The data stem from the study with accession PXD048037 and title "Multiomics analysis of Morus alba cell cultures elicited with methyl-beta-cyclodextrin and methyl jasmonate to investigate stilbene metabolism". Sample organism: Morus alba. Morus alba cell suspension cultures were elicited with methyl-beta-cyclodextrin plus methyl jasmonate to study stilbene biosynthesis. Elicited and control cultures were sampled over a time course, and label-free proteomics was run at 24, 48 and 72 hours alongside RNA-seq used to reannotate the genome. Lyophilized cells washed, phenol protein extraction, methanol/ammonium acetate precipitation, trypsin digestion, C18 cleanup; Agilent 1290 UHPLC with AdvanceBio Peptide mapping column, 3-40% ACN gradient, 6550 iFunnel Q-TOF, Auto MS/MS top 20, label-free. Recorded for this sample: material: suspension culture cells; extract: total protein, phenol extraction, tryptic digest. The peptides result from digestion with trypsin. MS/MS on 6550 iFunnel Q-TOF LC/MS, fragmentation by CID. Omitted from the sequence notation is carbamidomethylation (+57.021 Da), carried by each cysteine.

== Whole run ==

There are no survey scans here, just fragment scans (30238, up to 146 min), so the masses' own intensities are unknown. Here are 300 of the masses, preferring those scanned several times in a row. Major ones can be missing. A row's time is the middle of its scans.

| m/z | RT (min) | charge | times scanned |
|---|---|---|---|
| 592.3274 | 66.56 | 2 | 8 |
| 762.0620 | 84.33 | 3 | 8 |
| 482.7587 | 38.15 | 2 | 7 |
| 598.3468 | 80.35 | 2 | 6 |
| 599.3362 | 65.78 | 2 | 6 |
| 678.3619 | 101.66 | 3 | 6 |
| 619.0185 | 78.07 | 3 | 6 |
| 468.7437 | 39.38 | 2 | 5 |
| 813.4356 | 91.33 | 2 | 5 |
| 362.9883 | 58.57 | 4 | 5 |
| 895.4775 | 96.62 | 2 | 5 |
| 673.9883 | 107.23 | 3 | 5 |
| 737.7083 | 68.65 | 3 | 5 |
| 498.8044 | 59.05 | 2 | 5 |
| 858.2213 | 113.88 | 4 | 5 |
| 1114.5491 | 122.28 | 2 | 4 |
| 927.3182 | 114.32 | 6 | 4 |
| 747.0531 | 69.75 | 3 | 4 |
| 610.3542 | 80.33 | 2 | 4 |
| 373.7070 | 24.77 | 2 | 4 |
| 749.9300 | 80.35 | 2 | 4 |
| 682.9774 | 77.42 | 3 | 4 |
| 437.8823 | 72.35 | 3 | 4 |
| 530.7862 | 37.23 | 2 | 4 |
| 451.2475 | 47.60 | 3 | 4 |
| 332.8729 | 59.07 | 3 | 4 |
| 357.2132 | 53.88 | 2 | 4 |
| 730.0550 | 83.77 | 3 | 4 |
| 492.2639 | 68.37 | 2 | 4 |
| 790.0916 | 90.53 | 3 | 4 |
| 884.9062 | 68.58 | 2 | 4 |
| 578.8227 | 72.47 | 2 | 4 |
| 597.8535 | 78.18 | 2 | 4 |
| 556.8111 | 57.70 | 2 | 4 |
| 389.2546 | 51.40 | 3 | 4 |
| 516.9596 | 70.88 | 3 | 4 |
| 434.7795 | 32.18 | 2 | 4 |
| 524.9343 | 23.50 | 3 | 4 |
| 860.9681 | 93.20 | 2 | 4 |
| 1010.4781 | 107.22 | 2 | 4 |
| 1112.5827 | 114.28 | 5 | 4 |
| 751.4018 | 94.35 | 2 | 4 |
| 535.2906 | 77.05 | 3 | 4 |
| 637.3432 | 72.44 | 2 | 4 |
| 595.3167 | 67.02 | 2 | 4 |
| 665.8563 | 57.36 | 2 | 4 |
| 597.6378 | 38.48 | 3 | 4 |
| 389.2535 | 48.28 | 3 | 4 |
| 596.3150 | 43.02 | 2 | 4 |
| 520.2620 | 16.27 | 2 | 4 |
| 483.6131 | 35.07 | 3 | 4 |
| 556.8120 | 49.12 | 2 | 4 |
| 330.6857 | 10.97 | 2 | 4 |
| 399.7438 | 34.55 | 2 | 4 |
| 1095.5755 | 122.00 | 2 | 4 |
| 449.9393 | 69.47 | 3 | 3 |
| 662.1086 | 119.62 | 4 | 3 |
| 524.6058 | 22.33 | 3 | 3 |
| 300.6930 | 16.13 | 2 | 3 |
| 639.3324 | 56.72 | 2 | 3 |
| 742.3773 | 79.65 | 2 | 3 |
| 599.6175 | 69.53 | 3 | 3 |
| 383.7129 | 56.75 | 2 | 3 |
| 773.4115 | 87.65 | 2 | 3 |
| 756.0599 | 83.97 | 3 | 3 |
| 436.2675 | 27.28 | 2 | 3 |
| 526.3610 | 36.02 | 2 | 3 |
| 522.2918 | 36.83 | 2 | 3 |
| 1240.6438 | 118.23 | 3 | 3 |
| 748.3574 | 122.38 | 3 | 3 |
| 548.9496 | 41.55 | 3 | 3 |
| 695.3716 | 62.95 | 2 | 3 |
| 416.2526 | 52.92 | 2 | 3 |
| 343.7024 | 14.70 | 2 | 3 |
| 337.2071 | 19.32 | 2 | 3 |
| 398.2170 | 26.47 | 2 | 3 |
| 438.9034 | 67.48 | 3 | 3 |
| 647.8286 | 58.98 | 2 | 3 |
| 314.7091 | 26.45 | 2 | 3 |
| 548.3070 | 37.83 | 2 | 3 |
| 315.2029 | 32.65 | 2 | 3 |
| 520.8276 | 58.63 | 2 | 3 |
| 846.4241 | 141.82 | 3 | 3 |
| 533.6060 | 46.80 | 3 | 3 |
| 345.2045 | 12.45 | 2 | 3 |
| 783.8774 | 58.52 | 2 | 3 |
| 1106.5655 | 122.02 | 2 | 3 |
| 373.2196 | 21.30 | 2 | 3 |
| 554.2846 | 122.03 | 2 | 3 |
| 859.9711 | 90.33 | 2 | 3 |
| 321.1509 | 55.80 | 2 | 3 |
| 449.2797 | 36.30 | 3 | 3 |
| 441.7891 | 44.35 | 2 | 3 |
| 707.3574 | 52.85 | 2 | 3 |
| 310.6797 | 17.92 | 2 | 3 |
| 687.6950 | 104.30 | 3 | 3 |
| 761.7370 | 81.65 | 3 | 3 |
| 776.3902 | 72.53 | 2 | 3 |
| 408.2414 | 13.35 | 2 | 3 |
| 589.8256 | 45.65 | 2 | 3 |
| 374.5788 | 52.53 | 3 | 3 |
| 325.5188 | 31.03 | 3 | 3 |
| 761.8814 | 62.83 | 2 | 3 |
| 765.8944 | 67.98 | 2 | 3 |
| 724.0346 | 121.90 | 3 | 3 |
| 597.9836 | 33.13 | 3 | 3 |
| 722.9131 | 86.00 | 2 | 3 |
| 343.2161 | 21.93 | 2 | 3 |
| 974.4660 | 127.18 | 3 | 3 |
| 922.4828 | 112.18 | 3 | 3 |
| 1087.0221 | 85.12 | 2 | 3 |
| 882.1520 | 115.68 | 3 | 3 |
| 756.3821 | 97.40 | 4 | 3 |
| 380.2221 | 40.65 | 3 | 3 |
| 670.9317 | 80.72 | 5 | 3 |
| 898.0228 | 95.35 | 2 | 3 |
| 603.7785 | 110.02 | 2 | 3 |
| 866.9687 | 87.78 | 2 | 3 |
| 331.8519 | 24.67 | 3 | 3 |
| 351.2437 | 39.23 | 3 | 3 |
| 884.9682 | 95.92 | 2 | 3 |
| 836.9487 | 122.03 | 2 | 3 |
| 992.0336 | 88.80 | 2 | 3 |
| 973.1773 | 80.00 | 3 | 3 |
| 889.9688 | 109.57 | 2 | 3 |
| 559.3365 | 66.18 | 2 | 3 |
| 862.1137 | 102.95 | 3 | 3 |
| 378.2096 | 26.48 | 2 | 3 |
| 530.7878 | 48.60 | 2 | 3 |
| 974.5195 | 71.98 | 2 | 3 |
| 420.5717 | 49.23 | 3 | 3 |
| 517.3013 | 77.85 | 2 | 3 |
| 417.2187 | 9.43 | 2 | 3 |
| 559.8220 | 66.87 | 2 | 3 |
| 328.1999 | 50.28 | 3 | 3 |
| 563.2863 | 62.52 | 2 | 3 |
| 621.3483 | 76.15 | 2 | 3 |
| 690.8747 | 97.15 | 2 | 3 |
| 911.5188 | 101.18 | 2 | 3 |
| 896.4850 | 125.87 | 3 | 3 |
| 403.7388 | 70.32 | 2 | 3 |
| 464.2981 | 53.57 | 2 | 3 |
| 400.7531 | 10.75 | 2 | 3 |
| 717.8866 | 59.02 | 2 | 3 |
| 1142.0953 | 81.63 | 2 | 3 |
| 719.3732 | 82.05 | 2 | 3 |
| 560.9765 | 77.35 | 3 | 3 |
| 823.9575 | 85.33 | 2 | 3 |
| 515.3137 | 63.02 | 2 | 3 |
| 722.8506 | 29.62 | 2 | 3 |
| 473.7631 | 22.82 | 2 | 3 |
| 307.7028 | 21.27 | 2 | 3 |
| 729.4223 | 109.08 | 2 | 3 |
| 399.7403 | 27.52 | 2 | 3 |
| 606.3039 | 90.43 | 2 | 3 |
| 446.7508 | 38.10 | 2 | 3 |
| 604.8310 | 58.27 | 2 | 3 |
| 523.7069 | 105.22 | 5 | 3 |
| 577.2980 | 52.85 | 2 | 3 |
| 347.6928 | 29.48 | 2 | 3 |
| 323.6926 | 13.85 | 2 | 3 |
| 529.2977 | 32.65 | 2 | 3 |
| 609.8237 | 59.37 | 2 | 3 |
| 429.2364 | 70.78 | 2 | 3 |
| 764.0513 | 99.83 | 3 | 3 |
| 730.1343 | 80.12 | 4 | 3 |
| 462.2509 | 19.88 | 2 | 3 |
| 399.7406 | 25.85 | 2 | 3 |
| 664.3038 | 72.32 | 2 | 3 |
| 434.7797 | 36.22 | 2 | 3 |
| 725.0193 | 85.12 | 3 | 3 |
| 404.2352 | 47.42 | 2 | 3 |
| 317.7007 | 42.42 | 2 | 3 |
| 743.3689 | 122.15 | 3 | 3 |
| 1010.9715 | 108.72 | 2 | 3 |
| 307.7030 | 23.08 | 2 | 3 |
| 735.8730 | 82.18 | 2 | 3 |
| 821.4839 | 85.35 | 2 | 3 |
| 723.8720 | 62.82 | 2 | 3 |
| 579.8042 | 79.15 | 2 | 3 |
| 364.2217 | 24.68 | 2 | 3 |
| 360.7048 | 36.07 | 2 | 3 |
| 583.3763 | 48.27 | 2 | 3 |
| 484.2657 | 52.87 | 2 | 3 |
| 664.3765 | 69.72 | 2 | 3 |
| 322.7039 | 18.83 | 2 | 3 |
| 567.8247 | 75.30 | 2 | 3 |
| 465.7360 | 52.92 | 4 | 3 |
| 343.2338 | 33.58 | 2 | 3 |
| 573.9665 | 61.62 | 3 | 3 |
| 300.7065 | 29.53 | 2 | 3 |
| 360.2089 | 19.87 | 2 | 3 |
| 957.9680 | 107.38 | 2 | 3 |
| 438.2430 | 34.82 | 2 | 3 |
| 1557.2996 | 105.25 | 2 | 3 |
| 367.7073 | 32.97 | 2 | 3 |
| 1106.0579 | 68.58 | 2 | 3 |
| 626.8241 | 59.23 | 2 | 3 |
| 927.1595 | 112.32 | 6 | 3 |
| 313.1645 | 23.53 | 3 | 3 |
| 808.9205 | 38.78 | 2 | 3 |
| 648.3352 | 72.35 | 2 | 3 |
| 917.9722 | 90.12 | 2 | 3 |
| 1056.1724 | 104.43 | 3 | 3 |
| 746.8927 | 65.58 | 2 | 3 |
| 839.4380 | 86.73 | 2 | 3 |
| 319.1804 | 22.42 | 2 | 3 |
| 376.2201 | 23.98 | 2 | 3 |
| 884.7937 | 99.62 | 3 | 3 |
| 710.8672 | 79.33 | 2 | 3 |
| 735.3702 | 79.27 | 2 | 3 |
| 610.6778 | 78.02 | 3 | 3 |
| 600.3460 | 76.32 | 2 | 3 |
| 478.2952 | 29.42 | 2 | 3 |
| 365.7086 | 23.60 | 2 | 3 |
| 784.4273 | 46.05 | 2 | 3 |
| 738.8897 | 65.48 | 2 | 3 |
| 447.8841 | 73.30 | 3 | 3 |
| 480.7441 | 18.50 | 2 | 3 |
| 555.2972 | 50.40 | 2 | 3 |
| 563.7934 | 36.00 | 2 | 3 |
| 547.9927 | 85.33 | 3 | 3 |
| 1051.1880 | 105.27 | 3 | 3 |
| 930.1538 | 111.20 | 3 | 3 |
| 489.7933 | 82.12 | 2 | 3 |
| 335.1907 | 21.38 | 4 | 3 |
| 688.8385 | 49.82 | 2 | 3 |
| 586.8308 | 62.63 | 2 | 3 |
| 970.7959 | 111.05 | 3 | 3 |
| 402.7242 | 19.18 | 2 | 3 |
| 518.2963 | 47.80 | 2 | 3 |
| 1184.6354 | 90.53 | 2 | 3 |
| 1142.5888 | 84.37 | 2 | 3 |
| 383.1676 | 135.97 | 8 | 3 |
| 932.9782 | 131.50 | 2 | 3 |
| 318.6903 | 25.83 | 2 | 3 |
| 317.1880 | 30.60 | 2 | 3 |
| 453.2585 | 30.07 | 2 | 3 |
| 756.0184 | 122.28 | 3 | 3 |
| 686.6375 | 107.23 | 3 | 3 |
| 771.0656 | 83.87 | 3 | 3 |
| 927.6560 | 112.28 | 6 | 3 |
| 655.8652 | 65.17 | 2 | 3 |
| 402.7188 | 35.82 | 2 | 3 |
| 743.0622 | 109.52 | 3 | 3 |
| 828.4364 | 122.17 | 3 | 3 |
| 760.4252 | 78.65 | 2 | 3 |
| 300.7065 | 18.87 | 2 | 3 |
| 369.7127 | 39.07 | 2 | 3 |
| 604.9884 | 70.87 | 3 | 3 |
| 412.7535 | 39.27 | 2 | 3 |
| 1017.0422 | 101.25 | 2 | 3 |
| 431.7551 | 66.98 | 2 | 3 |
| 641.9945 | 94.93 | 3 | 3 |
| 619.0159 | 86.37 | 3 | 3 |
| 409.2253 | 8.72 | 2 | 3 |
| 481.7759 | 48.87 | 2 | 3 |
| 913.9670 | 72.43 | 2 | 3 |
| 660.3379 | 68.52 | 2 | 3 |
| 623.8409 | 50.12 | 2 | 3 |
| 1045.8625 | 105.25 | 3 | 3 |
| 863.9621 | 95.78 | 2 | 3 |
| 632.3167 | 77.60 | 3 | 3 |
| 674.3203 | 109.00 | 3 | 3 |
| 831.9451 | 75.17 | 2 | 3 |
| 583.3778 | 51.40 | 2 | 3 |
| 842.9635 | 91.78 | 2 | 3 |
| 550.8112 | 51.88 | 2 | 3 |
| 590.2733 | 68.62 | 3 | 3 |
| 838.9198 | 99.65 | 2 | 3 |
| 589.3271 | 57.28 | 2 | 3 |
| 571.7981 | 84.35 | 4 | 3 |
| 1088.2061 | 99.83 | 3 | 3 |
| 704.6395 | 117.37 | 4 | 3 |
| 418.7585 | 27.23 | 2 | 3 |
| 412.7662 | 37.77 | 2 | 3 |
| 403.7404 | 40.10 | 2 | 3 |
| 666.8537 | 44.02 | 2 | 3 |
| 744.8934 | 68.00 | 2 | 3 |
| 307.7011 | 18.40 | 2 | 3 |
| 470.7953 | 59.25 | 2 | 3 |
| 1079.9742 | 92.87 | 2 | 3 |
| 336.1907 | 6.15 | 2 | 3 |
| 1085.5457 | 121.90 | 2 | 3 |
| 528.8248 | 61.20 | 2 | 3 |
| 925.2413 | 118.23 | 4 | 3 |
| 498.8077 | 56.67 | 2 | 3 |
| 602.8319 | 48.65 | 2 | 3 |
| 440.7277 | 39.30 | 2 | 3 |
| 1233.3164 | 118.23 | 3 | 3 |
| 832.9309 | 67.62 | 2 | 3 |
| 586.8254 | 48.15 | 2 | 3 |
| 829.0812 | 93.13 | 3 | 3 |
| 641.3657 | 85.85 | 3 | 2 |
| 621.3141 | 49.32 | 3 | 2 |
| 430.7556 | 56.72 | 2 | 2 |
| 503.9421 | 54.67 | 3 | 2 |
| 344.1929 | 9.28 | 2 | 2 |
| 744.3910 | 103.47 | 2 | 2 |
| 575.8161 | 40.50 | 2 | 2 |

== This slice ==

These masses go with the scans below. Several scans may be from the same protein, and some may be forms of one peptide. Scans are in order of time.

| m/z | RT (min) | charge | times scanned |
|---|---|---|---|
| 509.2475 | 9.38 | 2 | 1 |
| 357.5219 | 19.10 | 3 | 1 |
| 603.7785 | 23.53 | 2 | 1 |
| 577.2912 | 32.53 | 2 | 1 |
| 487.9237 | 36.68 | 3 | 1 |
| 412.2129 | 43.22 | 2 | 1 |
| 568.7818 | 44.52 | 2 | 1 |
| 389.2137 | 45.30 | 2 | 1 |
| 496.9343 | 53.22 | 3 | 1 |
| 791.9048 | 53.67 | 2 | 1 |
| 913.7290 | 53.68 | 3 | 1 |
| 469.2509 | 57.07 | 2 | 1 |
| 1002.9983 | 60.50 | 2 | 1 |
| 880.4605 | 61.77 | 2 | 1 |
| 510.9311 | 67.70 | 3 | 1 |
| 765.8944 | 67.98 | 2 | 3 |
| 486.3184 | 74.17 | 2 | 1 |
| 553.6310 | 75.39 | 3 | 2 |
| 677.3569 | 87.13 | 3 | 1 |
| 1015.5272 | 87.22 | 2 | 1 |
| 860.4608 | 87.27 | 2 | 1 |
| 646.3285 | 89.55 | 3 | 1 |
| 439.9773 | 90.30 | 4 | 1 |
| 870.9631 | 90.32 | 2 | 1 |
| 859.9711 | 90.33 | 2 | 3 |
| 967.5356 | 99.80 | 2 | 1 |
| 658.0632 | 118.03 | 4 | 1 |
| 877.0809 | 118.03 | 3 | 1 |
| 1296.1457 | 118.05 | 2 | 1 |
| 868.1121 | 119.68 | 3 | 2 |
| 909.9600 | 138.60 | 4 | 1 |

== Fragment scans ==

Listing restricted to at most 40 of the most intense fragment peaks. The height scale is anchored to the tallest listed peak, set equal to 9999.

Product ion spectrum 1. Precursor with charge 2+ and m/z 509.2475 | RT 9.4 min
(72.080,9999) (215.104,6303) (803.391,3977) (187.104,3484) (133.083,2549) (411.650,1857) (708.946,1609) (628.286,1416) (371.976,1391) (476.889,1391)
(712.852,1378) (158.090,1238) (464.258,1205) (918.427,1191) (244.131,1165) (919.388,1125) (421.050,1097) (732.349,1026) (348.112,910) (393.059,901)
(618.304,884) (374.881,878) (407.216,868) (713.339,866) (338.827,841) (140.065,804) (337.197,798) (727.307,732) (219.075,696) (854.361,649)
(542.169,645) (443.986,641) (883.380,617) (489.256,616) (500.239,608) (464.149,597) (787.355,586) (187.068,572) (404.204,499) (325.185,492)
Top candidate: VDANEEVNK
Confidence in the match: 98%
Competing matches: none found
From: Protein disulfide-isomerase (L484_013361, W9R743, Morus notabilis)
Ion assignments: 618.304 [y5]; 732.349 [y6]; 803.391 [y7]; 918.427 [y8]; 215.104 [b2]; 244.131 [y2-NH3]; 854.361 [b8-NH3]; 187.104 [a2]; 500.239 [prec-H2O 2+]; 72.080 [immonium V]

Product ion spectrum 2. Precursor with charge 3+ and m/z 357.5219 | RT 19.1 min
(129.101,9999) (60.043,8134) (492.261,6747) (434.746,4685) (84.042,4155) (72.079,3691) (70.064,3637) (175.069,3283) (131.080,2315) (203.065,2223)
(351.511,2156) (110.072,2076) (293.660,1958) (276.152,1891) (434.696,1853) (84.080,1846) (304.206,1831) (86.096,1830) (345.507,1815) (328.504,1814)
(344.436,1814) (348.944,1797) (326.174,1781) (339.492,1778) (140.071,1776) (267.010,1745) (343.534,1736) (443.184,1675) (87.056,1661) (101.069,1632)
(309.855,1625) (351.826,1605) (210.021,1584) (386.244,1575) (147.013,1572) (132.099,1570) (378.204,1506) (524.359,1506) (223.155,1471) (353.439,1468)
Top candidate: unassigned

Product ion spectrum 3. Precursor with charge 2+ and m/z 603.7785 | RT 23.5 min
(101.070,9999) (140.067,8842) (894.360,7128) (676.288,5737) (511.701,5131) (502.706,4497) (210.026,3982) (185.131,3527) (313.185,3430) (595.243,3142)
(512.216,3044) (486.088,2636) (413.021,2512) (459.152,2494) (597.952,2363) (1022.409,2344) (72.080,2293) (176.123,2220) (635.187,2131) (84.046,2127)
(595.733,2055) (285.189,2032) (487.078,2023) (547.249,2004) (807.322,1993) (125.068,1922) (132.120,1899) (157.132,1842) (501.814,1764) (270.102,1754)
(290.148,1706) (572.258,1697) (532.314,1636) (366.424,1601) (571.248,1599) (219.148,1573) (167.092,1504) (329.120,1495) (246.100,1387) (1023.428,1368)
Top candidate: ALQSMEGEADR
Confidence in the match: 99%
Competing matches: none found
From: Nuclear pore glycoprotein p62 (L484_021801, W9QHK9, Morus notabilis)
Ion assignments: 290.148 [y2]; 547.249 [y5]; 676.288 [y6]; 807.322 [y7]; 894.360 [y8]; 1022.409 [y9]; 185.131 [b2]; 313.185 [b3]; 502.706 [y9-H2O 2+]; 157.132 [a2]; 285.189 [a3]; 101.070 [immonium Q]

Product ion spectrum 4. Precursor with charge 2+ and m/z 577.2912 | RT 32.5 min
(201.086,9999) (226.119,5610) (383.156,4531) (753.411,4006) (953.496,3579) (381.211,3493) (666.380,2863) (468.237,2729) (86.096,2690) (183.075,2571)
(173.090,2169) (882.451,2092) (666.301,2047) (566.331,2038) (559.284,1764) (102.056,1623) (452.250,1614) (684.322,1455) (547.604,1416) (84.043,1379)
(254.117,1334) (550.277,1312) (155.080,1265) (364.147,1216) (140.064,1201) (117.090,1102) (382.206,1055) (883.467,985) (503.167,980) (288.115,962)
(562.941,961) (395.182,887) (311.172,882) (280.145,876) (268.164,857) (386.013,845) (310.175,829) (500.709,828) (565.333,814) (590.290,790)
Top candidate: EAAESTLAAYK
Confidence in the match: 99%
Competing matches: none found
From: a variant or close relative of 14-3-3 protein 4 (L484_008661, W9RXJ7, Morus notabilis)
Ion assignments: 310.175 [y2]; 381.211 [y3]; 452.250 [y4]; 565.333 [y5]; 666.380 [y6]; 753.411 [y7]; 882.451 [y8]; 953.496 [y9]; 201.086 [b2]; 468.237 [y9-H2O 2+]; 183.075 [b2-H2O]; 254.117 [b3-H2O]; 383.156 [b4-H2O]; 684.322 [b7-H2O]; 102.056 [a1]; 173.090 [a2]; 84.043 [immonium E-H2O]; 86.096 [immonium L/I]

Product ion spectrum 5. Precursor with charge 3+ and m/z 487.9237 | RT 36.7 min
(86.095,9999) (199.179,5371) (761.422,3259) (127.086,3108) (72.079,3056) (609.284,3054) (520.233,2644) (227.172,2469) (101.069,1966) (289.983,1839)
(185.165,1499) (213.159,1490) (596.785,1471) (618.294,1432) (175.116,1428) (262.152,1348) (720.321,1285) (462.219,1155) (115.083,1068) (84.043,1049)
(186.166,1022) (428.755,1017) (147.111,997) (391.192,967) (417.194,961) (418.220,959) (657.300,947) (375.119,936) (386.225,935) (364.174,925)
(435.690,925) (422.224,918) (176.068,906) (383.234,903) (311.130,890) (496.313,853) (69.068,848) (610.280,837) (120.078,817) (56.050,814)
Top candidate: IISSIEQK[Carbamyl]EESR
Confidence in the match: 40%
Competing matches: none found
From: 14-3-3 protein 4 (L484_008661, W9RXJ7, Morus notabilis), if the peptide is right
Ion assignments: 175.116 [y1]; 262.152 [y2]; 391.192 [y3]; 520.233 [y4]; 618.294 [y10 2+]; 227.172 [b2]; 609.284 [y10-H2O 2+]; 383.234 [b4-H2O]; 496.313 [b5-H2O]; 199.179 [a2]; 417.194 [int(SSIE)]; 84.043 [immonium E-H2O]; 86.095 [immonium L/I]; 101.069 [immonium Q]

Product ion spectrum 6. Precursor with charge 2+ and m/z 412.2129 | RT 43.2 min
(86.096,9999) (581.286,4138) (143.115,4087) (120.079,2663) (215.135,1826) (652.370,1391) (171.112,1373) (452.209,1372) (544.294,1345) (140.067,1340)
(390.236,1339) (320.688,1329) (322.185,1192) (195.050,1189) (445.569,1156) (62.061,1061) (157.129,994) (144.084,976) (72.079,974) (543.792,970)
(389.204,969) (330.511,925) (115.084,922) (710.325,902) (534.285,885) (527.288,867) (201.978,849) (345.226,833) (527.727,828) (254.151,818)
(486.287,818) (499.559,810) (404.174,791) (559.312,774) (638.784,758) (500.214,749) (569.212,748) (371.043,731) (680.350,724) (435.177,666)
Top candidate: no peptide assigned

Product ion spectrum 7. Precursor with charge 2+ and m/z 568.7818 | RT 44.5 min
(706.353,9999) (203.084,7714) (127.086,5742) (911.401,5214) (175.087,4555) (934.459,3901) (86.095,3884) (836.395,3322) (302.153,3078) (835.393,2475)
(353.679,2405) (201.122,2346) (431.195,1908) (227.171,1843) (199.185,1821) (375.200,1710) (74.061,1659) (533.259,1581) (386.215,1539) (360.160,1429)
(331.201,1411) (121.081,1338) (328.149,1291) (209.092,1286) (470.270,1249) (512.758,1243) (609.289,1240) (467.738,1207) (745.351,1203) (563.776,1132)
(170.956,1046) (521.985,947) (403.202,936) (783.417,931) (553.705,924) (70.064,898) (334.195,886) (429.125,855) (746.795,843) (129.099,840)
Top candidate: AMVEPSFAER
Confidence in the match: 90%
Competing matches: none found
From: a variant or close relative of Apoptosis-inducing factor-A-like protein (L484_012596, W9QTD4, Morus notabilis)
Ion assignments: 375.200 [y3]; 609.289 [y5]; 706.353 [y6]; 353.679 [y6 2+]; 835.393 [y7]; 934.459 [y8]; 467.738 [y8 2+]; 533.259 [y9 2+]; 203.084 [b2]; 302.153 [b3]; 431.195 [b4]; 175.087 [a2]; 403.202 [a4]; 360.160 [int(MVE)]; 70.064 [immonium P]

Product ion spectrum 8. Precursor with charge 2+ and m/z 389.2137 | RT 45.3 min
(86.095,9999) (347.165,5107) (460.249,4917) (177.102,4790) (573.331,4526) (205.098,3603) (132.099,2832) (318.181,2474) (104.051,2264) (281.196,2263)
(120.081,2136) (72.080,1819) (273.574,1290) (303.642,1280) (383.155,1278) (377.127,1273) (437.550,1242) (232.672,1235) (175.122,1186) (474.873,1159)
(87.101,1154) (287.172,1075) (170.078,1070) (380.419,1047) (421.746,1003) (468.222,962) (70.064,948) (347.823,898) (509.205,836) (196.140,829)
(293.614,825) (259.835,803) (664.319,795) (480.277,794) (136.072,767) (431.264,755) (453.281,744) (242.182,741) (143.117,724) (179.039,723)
Top candidate: GFILGDR
Confidence in the match: 85%
Competing matches: none found
From: GrpE protein homolog (L484_014934, W9R7B8, Morus notabilis)
Ion assignments: 175.122 [y1]; 347.165 [y3]; 460.249 [y4]; 573.331 [y5]; 287.172 [y5 2+]; 205.098 [b2]; 318.181 [b3]; 431.264 [b4]; 177.102 [a2]; 86.095 [immonium L/I]; 120.081 [immonium F]

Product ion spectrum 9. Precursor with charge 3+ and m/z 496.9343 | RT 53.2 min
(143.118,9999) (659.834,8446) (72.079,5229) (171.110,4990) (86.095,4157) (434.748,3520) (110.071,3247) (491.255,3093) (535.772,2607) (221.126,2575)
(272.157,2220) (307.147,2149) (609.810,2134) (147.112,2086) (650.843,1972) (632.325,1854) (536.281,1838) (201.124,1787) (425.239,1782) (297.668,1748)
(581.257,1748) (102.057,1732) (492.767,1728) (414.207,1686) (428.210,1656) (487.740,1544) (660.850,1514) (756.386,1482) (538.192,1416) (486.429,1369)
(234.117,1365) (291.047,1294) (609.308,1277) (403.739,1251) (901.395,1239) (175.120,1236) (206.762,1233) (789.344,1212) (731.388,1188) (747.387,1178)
Top candidate: AVTFSDLHTEAGLK
Confidence in the match: 85%
Competing matches: none found
From: Elongation factor 1-beta 1 (L484_022530, W9R533, Morus notabilis)
Ion assignments: 147.112 [y1]; 434.748 [y8 2+]; 535.772 [y10 2+]; 609.308 [y11 2+]; 659.834 [y12 2+]; 171.110 [b2]; 272.157 [b3]; 650.843 [y12-H2O 2+]; 143.118 [a2]; 491.255 [prec-NH3 3+]; 201.124 [int(VT)]; 72.079 [immonium V]; 86.095 [immonium L/I]; 110.071 [immonium H]

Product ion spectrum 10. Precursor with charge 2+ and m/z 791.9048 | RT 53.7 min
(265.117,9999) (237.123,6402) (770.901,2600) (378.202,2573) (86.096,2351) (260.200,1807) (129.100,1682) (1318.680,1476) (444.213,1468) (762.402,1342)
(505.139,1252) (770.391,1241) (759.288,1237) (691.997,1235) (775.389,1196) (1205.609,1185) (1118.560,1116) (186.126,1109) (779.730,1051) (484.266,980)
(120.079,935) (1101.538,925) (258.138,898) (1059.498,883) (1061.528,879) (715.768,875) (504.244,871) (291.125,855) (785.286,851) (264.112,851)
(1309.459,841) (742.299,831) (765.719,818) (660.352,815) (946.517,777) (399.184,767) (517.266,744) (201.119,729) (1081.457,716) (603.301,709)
Top candidate: TYISGDALTK[Carbamyl]DDIK
Confidence in the match: 85%
Competing matches: none found
From: Elongation factor 1-beta 1 (L484_022530, W9R533, Morus notabilis)
Ion assignments: 260.200 [y2]; 762.402 [y6]; 946.517 [y8]; 1061.528 [y9]; 1118.560 [y10]; 1205.609 [y11]; 603.301 [y11 2+]; 1318.680 [y12]; 265.117 [b2]; 378.202 [b3]; 1101.538 [y10-NH3]; 504.244 [b5-H2O]; 237.123 [a2]; 86.096 [immonium L/I]

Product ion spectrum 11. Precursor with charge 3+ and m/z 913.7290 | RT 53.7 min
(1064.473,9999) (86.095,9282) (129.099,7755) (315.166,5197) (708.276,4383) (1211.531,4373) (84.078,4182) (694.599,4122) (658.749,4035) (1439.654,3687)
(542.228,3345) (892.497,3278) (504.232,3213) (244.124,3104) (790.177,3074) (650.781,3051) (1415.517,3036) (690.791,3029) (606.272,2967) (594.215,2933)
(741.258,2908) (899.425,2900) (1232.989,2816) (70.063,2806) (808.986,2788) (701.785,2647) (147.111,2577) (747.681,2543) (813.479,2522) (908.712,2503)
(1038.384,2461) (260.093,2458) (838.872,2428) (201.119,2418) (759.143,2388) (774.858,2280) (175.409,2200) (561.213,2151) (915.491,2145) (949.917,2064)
Top candidate: KDAPAEDDDDDIDLFGDETEEEKK
Confidence in the match: 90%
Competing matches: none found
From: Elongation factor 1-beta 1 (L484_022530, W9R533, Morus notabilis)
Ion assignments: 147.111 [y1]; 504.232 [y8 2+]; 1064.473 [y9]; 1211.531 [y10]; 606.272 [y10 2+]; 1439.654 [y12]; 315.166 [b3]; 594.215 [b11 2+]; 1415.517 [b13]; 708.276 [b13 2+]; 1232.989 [b22 2+]; 70.063 [immonium P]; 86.095 [immonium L/I]

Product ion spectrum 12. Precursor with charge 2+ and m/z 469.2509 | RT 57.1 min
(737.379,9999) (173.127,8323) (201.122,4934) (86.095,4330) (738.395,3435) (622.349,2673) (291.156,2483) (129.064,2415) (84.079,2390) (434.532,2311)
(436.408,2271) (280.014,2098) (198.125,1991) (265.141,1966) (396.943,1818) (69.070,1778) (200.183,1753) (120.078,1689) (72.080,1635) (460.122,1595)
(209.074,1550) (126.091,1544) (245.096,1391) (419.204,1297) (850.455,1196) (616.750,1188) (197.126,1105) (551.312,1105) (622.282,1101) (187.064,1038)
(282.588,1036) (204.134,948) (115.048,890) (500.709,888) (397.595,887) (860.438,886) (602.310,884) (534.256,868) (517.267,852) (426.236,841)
Top candidate: SLDAFLSGK
Confidence in the match: 90%
Competing matches: none found
From: Elongation factor 1-beta 1 (L484_022530, W9R533, Morus notabilis)
Ion assignments: 204.134 [y2]; 551.312 [y5]; 622.349 [y6]; 737.379 [y7]; 850.455 [y8]; 201.122 [b2]; 534.256 [b5]; 173.127 [a2]; 86.095 [immonium L/I]; 120.078 [immonium F]

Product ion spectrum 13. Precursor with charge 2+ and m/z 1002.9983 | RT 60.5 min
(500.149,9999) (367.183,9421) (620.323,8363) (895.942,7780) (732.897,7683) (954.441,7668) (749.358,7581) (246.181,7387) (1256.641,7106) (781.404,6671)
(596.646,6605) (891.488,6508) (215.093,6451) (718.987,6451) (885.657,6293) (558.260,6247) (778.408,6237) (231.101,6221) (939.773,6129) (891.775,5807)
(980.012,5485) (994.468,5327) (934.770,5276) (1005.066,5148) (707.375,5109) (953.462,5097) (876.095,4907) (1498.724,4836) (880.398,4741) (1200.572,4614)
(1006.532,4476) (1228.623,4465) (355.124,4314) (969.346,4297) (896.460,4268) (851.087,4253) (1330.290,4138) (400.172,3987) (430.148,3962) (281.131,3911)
Top candidate: VDANEEVNKDLAAQFDVK
Confidence in the match: 90%
Competing matches: none found
From: Protein disulfide-isomerase (L484_013361, W9R743, Morus notabilis)
Ion assignments: 246.181 [y2]; 707.375 [y6]; 778.408 [y7]; 891.488 [y8]; 1006.532 [y9]; 895.942 [y16 2+]; 953.462 [y17 2+]; 749.358 [b14 2+]; 880.398 [b16 2+]; 994.468 [prec-NH3 2+]

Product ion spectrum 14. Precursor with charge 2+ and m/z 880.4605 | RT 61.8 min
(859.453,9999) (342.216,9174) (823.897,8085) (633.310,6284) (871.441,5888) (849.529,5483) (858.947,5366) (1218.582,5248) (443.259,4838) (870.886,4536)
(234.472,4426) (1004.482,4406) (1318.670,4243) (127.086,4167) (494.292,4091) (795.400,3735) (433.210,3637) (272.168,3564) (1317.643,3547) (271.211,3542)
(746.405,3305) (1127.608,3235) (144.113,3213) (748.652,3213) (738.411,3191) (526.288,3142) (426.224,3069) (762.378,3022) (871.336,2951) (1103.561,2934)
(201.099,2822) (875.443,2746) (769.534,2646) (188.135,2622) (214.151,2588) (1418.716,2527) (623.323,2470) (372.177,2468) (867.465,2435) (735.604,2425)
Top candidate: VAK[Carbamyl]TVDVEELTVEER
Confidence in the match: 90%
Competing matches: none found
From: 14-3-3 protein 4 (L484_008661, W9RXJ7, Morus notabilis)
Ion assignments: 433.210 [y3]; 633.310 [y5]; 746.405 [y6]; 875.443 [y7]; 1004.482 [y8]; 1103.561 [y9]; 1218.582 [y10]; 1317.643 [y11]; 1418.716 [y12]; 795.400 [y13 2+]; 342.216 [b3]; 443.259 [b4]; 1127.608 [b10]; 738.411 [b7-H2O]; 867.465 [b8-H2O]; 871.441 [prec-H2O 2+]; 372.177 [int(EEL)]

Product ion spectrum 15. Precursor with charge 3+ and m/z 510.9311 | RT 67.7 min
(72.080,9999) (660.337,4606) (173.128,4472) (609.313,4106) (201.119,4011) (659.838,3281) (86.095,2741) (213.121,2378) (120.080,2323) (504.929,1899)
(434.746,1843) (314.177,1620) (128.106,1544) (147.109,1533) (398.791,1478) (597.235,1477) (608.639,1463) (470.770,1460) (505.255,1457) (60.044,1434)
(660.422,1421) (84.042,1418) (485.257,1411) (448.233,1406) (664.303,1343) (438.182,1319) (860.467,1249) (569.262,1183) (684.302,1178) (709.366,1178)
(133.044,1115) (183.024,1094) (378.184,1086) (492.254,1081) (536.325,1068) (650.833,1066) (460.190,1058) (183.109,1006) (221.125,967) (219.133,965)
Relative to scan 9, the neutral mass is about 41.99 Da heavier. Shared peaks include that scan's y8 2+, y11 2+ and y12 2+.
Top candidate: [Acetyl]-AVTFSDLHTEAGLK
Confidence in the match: 85%
Competing matches: none found
From: Elongation factor 1-beta 1 (L484_022530, W9R533, Morus notabilis)
Ion assignments: 434.746 [y8 2+]; 492.254 [y9 2+]; 609.313 [y11 2+]; 659.838 [y12 2+]; 709.366 [y13 2+]; 213.121 [b2]; 314.177 [b3]; 650.833 [y12-H2O 2+]; 504.929 [prec-H2O 3+]; 505.255 [prec-NH3 3+]; 60.044 [immonium S]; 72.080 [immonium V]; 86.095 [immonium L/I]; 120.080 [immonium F]; 660.337 [y12 2+ 13C]

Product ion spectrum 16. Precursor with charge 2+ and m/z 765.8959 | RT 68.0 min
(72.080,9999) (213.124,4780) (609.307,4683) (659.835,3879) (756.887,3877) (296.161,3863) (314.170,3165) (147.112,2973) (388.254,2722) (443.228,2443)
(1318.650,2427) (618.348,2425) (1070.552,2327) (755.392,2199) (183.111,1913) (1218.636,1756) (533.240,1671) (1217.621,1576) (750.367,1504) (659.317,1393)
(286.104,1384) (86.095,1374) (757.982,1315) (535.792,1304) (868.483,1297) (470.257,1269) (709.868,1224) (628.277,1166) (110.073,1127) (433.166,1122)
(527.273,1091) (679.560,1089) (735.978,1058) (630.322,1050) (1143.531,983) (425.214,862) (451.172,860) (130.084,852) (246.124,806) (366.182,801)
Same neutral mass as scan 15, in a different charge state and at about the same time. Recurring here: scan 15's b2, b3, y11 2+ and y12 2+.
Top candidate: [Acetyl]-AVTFSDLHTEAGLK
Confidence in the match: 99%
Competing matches: none found
From: Elongation factor 1-beta 1 (L484_022530, W9R533, Morus notabilis)
Ion assignments: 147.112 [y1]; 388.254 [y4]; 618.348 [y6]; 755.392 [y7]; 868.483 [y8]; 1070.552 [y10]; 1217.621 [y11]; 609.307 [y11 2+]; 1318.650 [y12]; 659.835 [y12 2+]; 213.124 [b2]; 314.170 [b3]; 1143.531 [b10]; 527.273 [y10-NH3 2+]; 296.161 [b3-H2O]; 443.228 [b4-H2O]; 756.887 [prec-H2O 2+]; 72.080 [immonium V]; 86.095 [immonium L/I]; 110.073 [immonium H]

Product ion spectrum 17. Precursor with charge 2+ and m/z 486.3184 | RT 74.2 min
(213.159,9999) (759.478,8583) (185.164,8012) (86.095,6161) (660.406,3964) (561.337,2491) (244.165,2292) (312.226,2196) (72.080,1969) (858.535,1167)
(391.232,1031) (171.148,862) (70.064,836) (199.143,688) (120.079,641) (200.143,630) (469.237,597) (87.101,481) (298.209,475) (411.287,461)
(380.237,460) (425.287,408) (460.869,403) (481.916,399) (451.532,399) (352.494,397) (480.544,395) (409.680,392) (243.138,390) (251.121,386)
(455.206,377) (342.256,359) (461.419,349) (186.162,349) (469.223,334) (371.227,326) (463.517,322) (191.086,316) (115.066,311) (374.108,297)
Top candidate: IVVVGIFPK
Confidence in the match: 99%
Competing matches: none found
From: Protein disulfide-isomerase (L484_013361, W9R743, Morus notabilis)
Ion assignments: 244.165 [y2]; 391.232 [y3]; 561.337 [y5]; 660.406 [y6]; 759.478 [y7]; 380.237 [y7 2+]; 858.535 [y8]; 213.159 [b2]; 312.226 [b3]; 185.164 [a2]; 171.148 [int(VV-CO)]; 199.143 [int(VV)]; 298.209 [int(VVV)]; 70.064 [immonium P]; 72.080 [immonium V]; 86.095 [immonium L/I]; 120.079 [immonium F]

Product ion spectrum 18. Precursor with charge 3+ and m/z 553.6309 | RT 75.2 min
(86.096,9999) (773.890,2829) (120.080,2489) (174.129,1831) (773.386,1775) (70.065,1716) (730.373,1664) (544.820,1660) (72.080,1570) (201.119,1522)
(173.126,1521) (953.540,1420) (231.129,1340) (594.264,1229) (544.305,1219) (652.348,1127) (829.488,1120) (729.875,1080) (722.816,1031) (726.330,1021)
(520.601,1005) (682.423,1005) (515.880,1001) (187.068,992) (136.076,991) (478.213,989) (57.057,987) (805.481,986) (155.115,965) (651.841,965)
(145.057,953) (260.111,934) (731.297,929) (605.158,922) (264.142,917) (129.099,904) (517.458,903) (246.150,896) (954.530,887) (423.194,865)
Top candidate: ISGVDYALESIHNIK
Confidence in the match: 90%
Competing matches: none found
From: Uncharacterized protein (L484_025271, W9S2C3, Morus notabilis)
Ion assignments: 953.540 [y8]; 651.841 [y11 2+]; 729.875 [y13 2+]; 773.386 [y14 2+]; 173.126 [a2]; 72.080 [immonium V]; 86.096 [immonium L/I]; 136.076 [immonium Y]; 652.348 [y11 2+ 13C]; 730.373 [y13 2+ 13C]; 773.890 [y14 2+ 13C]

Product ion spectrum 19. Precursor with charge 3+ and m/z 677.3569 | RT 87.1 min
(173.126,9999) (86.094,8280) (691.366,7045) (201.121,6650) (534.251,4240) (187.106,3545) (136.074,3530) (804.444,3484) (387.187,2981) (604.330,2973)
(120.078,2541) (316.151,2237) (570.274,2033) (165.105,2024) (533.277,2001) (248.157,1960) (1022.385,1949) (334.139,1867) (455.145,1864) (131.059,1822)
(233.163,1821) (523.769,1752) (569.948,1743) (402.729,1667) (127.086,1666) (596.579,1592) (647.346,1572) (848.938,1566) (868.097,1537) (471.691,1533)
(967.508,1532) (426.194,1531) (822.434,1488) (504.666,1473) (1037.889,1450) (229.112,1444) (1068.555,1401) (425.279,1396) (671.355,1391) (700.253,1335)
Top candidate: SLDAFLSGK[Carbamyl]TYISGDALTK
Confidence in the match: 90%
Competing matches: none found
From: Elongation factor 1-beta 1 (L484_022530, W9R533, Morus notabilis)
Ion assignments: 248.157 [y2]; 604.330 [y6]; 691.366 [y7]; 804.444 [y8]; 402.729 [y8 2+]; 967.508 [y9]; 1068.555 [y10]; 822.434 [y15 2+]; 201.121 [b2]; 316.151 [b3]; 387.187 [b4]; 534.251 [b5]; 647.346 [b6]; 848.938 [y16-H2O 2+]; 523.769 [b10-NH3 2+]; 173.126 [a2]; 671.355 [prec-H2O 3+]; 334.139 [int(DAF)]; 86.094 [immonium L/I]; 120.078 [immonium F]; 136.074 [immonium Y]

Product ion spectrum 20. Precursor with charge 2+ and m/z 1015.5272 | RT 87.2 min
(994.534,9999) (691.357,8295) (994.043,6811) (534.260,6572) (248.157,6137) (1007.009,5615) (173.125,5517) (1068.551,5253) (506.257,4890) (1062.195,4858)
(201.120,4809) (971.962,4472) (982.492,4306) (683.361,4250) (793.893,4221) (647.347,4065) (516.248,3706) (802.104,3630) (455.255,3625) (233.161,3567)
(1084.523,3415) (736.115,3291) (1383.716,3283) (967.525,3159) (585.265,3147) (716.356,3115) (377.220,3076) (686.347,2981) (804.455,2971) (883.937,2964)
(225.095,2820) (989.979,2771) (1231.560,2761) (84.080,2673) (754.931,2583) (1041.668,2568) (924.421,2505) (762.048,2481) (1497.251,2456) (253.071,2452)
Top candidate: SLDAFLSGK[Carbamyl]TYISGDALTK
Confidence in the match: 40%
Competing matches: none found
From: Elongation factor 1-beta 1 (L484_022530, W9R533, Morus notabilis), if the peptide is right
Ion assignments: 248.157 [y2]; 691.357 [y7]; 804.455 [y8]; 967.525 [y9]; 1068.551 [y10]; 1383.716 [y13]; 201.120 [b2]; 534.260 [b5]; 647.347 [b6]; 683.361 [y13-H2O 2+]; 516.248 [b5-H2O]; 716.356 [b7-H2O]; 1007.009 [prec-NH3 2+]; 84.080 [immonium K-NH3]

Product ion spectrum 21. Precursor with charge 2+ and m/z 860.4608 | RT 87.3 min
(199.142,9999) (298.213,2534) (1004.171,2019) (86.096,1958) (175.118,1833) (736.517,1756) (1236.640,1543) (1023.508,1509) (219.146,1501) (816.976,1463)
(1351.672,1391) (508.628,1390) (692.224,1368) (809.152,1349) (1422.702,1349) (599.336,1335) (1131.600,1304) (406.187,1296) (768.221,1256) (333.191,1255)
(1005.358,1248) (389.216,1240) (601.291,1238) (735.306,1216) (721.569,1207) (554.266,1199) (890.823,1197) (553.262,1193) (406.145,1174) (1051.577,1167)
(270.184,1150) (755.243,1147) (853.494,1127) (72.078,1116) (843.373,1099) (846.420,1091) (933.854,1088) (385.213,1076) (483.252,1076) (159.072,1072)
Top candidate: VVVADTLQEIVFN[Deamidated]SGK
Confidence in the match: 75%
Competing matches: none found
From: Protein disulfide-isomerase (L484_013361, W9R743, Morus notabilis), if the peptide is right
Ion assignments: 406.187 [y4]; 553.262 [y5]; 1236.640 [y11]; 1351.672 [y12]; 1422.702 [y13]; 199.142 [b2]; 298.213 [b3]; 1051.577 [b10-NH3]; 72.078 [immonium V]; 86.096 [immonium L/I]

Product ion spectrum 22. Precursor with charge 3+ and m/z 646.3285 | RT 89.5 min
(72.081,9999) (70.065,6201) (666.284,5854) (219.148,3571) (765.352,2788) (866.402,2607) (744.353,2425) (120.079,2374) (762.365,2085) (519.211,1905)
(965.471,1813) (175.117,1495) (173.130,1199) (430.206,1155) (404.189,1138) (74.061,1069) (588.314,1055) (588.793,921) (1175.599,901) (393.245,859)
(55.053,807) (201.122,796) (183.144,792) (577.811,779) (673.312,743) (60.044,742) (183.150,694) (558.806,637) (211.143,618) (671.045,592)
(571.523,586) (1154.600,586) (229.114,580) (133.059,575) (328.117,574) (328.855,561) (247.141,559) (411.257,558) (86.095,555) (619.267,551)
Top candidate: unknown

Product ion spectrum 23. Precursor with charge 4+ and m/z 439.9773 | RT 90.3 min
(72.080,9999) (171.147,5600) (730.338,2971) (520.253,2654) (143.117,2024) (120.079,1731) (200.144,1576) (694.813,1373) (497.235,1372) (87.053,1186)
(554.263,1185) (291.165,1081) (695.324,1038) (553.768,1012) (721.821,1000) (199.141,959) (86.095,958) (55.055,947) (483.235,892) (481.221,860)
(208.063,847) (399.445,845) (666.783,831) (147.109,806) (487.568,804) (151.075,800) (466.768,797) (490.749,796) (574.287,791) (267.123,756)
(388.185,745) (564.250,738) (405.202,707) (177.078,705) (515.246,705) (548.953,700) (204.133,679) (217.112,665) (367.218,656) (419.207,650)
Top candidate: VVVADTLQEIVFNSGK + a calcium ion in place of two protons (+37.947 Da) (site open)
Confidence in the match: 40%
Competing matches: none found
From: Protein disulfide-isomerase (L484_013361, W9R743, Morus notabilis), if the peptide is right
Ion assignments: 147.109 [y1]; 204.133 [y2]; 291.165 [y3]; 405.202 [y4]; 694.813 [y12 2+]; 730.338 [y13 2+]; 199.141 [b2]; 388.185 [y4-NH3]; 721.821 [y13-NH3 2+]; 171.147 [a2]; 72.080 [immonium V]; 86.095 [immonium L/I]; 120.079 [immonium F]

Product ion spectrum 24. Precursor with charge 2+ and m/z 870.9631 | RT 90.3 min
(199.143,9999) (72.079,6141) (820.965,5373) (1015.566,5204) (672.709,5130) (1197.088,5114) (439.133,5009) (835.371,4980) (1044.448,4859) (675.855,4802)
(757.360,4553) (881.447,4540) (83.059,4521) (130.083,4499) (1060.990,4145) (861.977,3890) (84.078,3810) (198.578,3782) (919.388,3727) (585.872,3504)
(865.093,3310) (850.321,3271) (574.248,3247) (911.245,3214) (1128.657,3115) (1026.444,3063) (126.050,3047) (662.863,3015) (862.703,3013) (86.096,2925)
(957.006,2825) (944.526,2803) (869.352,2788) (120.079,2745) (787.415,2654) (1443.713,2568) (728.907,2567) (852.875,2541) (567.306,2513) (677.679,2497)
Top candidate: VVVADTLQEIVFNSGK with a sodium ion in place of a proton (+21.982 Da); the site is not settled
Confidence in the match: 35%
Competing matches: none found
From: Protein disulfide-isomerase (L484_013361, W9R743, Morus notabilis), if the peptide is right
Ion assignments: 1443.713 [y13]; 199.143 [b2]; 72.079 [immonium V]; 86.096 [immonium L/I]; 120.079 [immonium F]

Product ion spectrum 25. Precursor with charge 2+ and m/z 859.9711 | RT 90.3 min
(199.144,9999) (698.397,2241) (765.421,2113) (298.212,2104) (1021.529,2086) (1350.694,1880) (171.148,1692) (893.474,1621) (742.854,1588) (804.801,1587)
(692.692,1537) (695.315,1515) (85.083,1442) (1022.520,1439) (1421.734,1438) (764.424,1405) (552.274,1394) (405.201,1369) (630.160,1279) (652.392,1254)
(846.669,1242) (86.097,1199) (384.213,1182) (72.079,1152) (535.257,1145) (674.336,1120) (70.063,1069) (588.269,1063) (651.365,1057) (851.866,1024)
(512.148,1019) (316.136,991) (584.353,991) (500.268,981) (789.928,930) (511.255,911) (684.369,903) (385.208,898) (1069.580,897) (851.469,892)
Top candidate: VVVADTLQEIVFNSGK
Confidence in the match: 99%
Competing matches: none found
From: Protein disulfide-isomerase (L484_013361, W9R743, Morus notabilis)
Ion assignments: 405.201 [y4]; 552.274 [y5]; 764.424 [y7]; 893.474 [y8]; 1021.529 [y9]; 1350.694 [y12]; 1421.734 [y13]; 199.144 [b2]; 298.212 [b3]; 698.397 [b7]; 535.257 [y5-NH3]; 171.148 [a2]; 851.469 [prec-NH3 2+]; 385.208 [int(VVAD)]; 72.079 [immonium V]; 86.097 [immonium L/I]

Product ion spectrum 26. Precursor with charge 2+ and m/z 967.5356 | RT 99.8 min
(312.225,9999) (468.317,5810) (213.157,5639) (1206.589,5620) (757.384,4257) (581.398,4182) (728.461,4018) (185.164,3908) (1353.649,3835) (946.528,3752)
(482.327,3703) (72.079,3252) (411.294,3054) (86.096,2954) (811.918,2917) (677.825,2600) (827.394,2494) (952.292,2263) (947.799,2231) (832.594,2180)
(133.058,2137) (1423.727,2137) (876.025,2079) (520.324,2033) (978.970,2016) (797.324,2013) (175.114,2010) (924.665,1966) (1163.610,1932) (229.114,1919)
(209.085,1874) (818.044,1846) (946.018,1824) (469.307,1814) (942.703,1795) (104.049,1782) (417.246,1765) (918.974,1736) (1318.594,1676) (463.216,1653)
Top candidate: IVVVGIFPKLSGEEFEK[Carbamyl]
Confidence in the match: 35%
Competing matches: none found
From: Protein disulfide-isomerase (L484_013361, W9R743, Morus notabilis), if the peptide is right
Ion assignments: 1206.589 [y10]; 1353.649 [y11]; 811.918 [y14 2+]; 213.157 [b2]; 312.225 [b3]; 411.294 [b4]; 468.317 [b5]; 581.398 [b6]; 728.461 [b7]; 185.164 [a2]; 417.246 [int(VGIF)]; 72.079 [immonium V]; 86.096 [immonium L/I]

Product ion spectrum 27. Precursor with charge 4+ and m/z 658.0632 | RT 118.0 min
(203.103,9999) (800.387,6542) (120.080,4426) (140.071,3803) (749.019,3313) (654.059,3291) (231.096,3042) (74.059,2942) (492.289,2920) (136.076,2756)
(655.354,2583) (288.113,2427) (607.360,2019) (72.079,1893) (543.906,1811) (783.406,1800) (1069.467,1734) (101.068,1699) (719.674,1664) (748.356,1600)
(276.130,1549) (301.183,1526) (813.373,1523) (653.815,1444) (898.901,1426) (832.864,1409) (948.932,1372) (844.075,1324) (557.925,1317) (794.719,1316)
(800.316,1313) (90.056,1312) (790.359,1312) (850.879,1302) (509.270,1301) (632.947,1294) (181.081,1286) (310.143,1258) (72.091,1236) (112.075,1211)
Top candidate: TEGVSFLVGDLEASQGAFQYFGLR and a calcium ion in place of two protons (+37.947 Da), position not fixed by the fragments
Confidence in the match: 40%
Competing matches: none found
From: Protein disulfide-isomerase (L484_013361, W9R743, Morus notabilis), if the peptide is right
Ion assignments: 492.289 [y4]; 655.354 [y5]; 783.406 [y6]; 898.901 [y16 2+]; 231.096 [b2]; 288.113 [b3]; 74.059 [a1]; 203.103 [a2]; 653.815 [prec-NH3 4+]; 276.130 [int(FQ)]; 72.079 [immonium V]; 120.080 [immonium F]; 136.076 [immonium Y]

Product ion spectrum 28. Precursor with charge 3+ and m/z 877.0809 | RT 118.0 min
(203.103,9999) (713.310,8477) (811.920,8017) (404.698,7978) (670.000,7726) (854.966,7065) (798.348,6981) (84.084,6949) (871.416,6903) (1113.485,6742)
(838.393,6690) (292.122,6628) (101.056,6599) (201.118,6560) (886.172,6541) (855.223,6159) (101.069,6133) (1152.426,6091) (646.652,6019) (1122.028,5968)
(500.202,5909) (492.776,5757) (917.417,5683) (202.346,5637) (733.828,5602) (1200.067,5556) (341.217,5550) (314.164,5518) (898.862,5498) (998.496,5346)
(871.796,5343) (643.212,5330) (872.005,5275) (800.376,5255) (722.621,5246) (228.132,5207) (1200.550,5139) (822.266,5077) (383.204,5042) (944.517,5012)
Top candidate: unknown

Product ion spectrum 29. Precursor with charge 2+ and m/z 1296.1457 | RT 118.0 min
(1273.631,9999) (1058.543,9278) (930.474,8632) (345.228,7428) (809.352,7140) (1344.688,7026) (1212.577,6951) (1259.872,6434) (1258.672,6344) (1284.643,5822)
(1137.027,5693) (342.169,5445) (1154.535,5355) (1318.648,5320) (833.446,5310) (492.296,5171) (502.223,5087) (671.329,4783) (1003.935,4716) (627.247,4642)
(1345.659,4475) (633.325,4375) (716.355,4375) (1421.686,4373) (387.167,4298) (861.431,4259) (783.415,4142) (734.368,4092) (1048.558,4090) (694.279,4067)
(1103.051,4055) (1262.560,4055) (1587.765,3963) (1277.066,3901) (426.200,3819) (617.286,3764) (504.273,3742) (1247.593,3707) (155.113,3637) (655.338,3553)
Top candidate: TEGVSFLVGDLEASQGAFQYFGLR
Confidence in the match: 90%
Competing matches: none found
From: Protein disulfide-isomerase (L484_013361, W9R743, Morus notabilis)
Ion assignments: 345.228 [y3]; 492.296 [y4]; 783.415 [y6]; 930.474 [y7]; 1058.543 [y9]; 1273.631 [y11]; 1344.688 [y12]; 1103.051 [y20 2+]; 734.368 [b7]; 833.446 [b8]; 1247.593 [b12]; 1318.648 [b13]; 716.355 [b7-H2O]

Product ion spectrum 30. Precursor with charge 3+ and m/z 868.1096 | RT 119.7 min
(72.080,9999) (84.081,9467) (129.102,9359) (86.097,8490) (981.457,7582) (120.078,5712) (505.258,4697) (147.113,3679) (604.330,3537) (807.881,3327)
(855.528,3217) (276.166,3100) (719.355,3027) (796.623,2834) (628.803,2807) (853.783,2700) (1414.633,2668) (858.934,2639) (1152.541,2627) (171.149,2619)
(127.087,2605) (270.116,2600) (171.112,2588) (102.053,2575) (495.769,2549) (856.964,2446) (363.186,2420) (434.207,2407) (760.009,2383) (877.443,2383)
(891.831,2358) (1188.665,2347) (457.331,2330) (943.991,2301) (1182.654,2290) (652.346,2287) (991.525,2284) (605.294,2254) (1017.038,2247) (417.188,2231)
Top candidate: LFKPFDELVVDFK[Carbamyl]DFDVAASEK
Confidence in the match: 90%
Competing matches: none found
From: Protein disulfide-isomerase (L484_013361, W9R743, Morus notabilis)
Ion assignments: 147.113 [y1]; 363.186 [y3]; 505.258 [y5]; 604.330 [y6]; 719.355 [y7]; 981.457 [y9]; 1152.541 [y10]; 1414.633 [y12]; 877.443 [b7]; 495.769 [b8 2+]; 1188.665 [b10]; 652.346 [b11 2+]; 129.102 [y1-H2O]; 171.112 [int(VA)]; 72.080 [immonium V]; 84.081 [immonium K-NH3]; 86.097 [immonium L/I]; 120.078 [immonium F]

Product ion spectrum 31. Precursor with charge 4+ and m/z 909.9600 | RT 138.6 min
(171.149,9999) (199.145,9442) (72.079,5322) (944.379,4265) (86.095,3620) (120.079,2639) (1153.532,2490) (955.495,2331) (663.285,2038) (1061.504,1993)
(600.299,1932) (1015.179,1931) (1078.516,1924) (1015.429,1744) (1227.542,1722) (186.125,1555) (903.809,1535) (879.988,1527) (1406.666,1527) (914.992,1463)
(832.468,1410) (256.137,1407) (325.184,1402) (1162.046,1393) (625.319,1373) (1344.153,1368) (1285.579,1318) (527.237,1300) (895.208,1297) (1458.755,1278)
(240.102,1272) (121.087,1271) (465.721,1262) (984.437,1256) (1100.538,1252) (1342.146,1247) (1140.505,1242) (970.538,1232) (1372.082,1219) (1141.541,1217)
Top candidate: VVVADTLQEIVFNSGK[Carbamyl]NVLLEFYAPWCGHCK
Confidence in the match: 35%
Competing matches: none found
From: Protein disulfide-isomerase (L484_013361, W9R743, Morus notabilis), if the peptide is right
Ion assignments: 944.379 [y7]; 1015.429 [y8]; 663.285 [y10 2+]; 1061.504 [y17 2+]; 1162.046 [y19 2+]; 199.145 [b2]; 955.495 [b9]; 1153.532 [y19-NH3 2+]; 171.149 [a2]; 72.079 [immonium V]; 86.095 [immonium L/I]; 120.079 [immonium F]

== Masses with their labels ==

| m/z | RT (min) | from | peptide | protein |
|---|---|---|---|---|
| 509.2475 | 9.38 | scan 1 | VDANEEVNK | Protein disulfide-isomerase (W9R743) |
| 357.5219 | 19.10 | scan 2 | unlabelled | - |
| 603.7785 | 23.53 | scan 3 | ALQSMEGEADR | Nuclear pore glycoprotein p62 (W9QHK9) |
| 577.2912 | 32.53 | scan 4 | EAAESTLAAYK | a variant or close relative of 14-3-3 protein 4 (W9RXJ7) |
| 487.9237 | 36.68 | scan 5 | IISSIEQK[Carbamyl]EESR (only a guess) | 14-3-3 protein 4 (W9RXJ7), if the peptide is right |
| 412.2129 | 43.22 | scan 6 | unlabelled | - |
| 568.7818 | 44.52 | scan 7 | AMVEPSFAER | a variant or close relative of Apoptosis-inducing factor-A-like protein (W9QTD4) |
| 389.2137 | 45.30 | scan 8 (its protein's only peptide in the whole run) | GFILGDR | GrpE protein homolog (W9R7B8) (rests on one peptide) |
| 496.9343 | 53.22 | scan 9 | AVTFSDLHTEAGLK | Elongation factor 1-beta 1 (W9R533) |
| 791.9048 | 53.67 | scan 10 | TYISGDALTK[Carbamyl]DDIK | Elongation factor 1-beta 1 (W9R533) |
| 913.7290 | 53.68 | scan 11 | KDAPAEDDDDDIDLFGDETEEEKK | Elongation factor 1-beta 1 (W9R533) |
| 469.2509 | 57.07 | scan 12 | SLDAFLSGK | Elongation factor 1-beta 1 (W9R533) |
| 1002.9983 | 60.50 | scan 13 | VDANEEVNKDLAAQFDVK | Protein disulfide-isomerase (W9R743) |
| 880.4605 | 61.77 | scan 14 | VAK[Carbamyl]TVDVEELTVEER | 14-3-3 protein 4 (W9RXJ7) |
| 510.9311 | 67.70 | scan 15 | [Acetyl]-AVTFSDLHTEAGLK | Elongation factor 1-beta 1 (W9R533) |
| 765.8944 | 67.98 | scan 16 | [Acetyl]-AVTFSDLHTEAGLK | Elongation factor 1-beta 1 (W9R533) |
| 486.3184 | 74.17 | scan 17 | IVVVGIFPK | Protein disulfide-isomerase (W9R743) |
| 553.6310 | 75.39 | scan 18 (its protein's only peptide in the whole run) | ISGVDYALESIHNIK | Uncharacterized protein (W9S2C3) (rests on one peptide) |
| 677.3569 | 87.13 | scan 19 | SLDAFLSGK[Carbamyl]TYISGDALTK | Elongation factor 1-beta 1 (W9R533) |
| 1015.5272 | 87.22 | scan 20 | SLDAFLSGK[Carbamyl]TYISGDALTK (only a guess) | Elongation factor 1-beta 1 (W9R533), if the peptide is right |
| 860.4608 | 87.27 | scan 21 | VVVADTLQEIVFN[Deamidated]SGK (uncertain) | Protein disulfide-isomerase (W9R743), if the peptide is right |
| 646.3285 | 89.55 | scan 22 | unlabelled | - |
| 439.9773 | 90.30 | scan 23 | VVVADTLQEIVFNSGK and a calcium ion in place of two protons (+37.947 Da), position not fixed by the fragments (only a guess) | Protein disulfide-isomerase (W9R743), if the peptide is right |
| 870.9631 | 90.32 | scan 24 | VVVADTLQEIVFNSGK plus a sodium ion in place of a proton (+21.982 Da), site not determined (only a guess) | Protein disulfide-isomerase (W9R743), if the peptide is right |
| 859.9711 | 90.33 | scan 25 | VVVADTLQEIVFNSGK | Protein disulfide-isomerase (W9R743) |
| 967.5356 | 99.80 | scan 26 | IVVVGIFPKLSGEEFEK[Carbamyl] (only a guess) | Protein disulfide-isomerase (W9R743), if the peptide is right |
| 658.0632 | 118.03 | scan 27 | TEGVSFLVGDLEASQGAFQYFGLR + a calcium ion in place of two protons (+37.947 Da) (site open) (only a guess) | Protein disulfide-isomerase (W9R743), if the peptide is right |
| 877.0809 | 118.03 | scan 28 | unlabelled | - |
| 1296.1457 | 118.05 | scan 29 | TEGVSFLVGDLEASQGAFQYFGLR | Protein disulfide-isomerase (W9R743) |
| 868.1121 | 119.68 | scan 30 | LFKPFDELVVDFK[Carbamyl]DFDVAASEK | Protein disulfide-isomerase (W9R743) |
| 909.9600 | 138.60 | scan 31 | VVVADTLQEIVFNSGK[Carbamyl]NVLLEFYAPWCGHCK (only a guess) | Protein disulfide-isomerase (W9R743), if the peptide is right |

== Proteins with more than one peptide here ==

- Scans 1, 13, 17, 25, 29 and 30: 6 peptides of Protein disulfide-isomerase (L484_013361, W9R743, Morus notabilis). These scans cover residues 87-104, 161-169, 214-235, 296-319 and 377-392 of its 502 residues. Scans 21, 23, 24, 26, 27 and 31 may belong here too.
- Scans 4 and 14: 2 peptides of 14-3-3 protein 4 (L484_008661, W9RXJ7, Morus notabilis) or of its close relatives. Scan 5 may belong here too.
- Scans 9, 10, 11, 12, 15, 16 and 19: 5 peptides of Elongation factor 1-beta 1 (L484_022530, W9R533, Morus notabilis). These scans cover residues 2-38 and 90-113 of its 222 residues. Scan 20 may belong here too.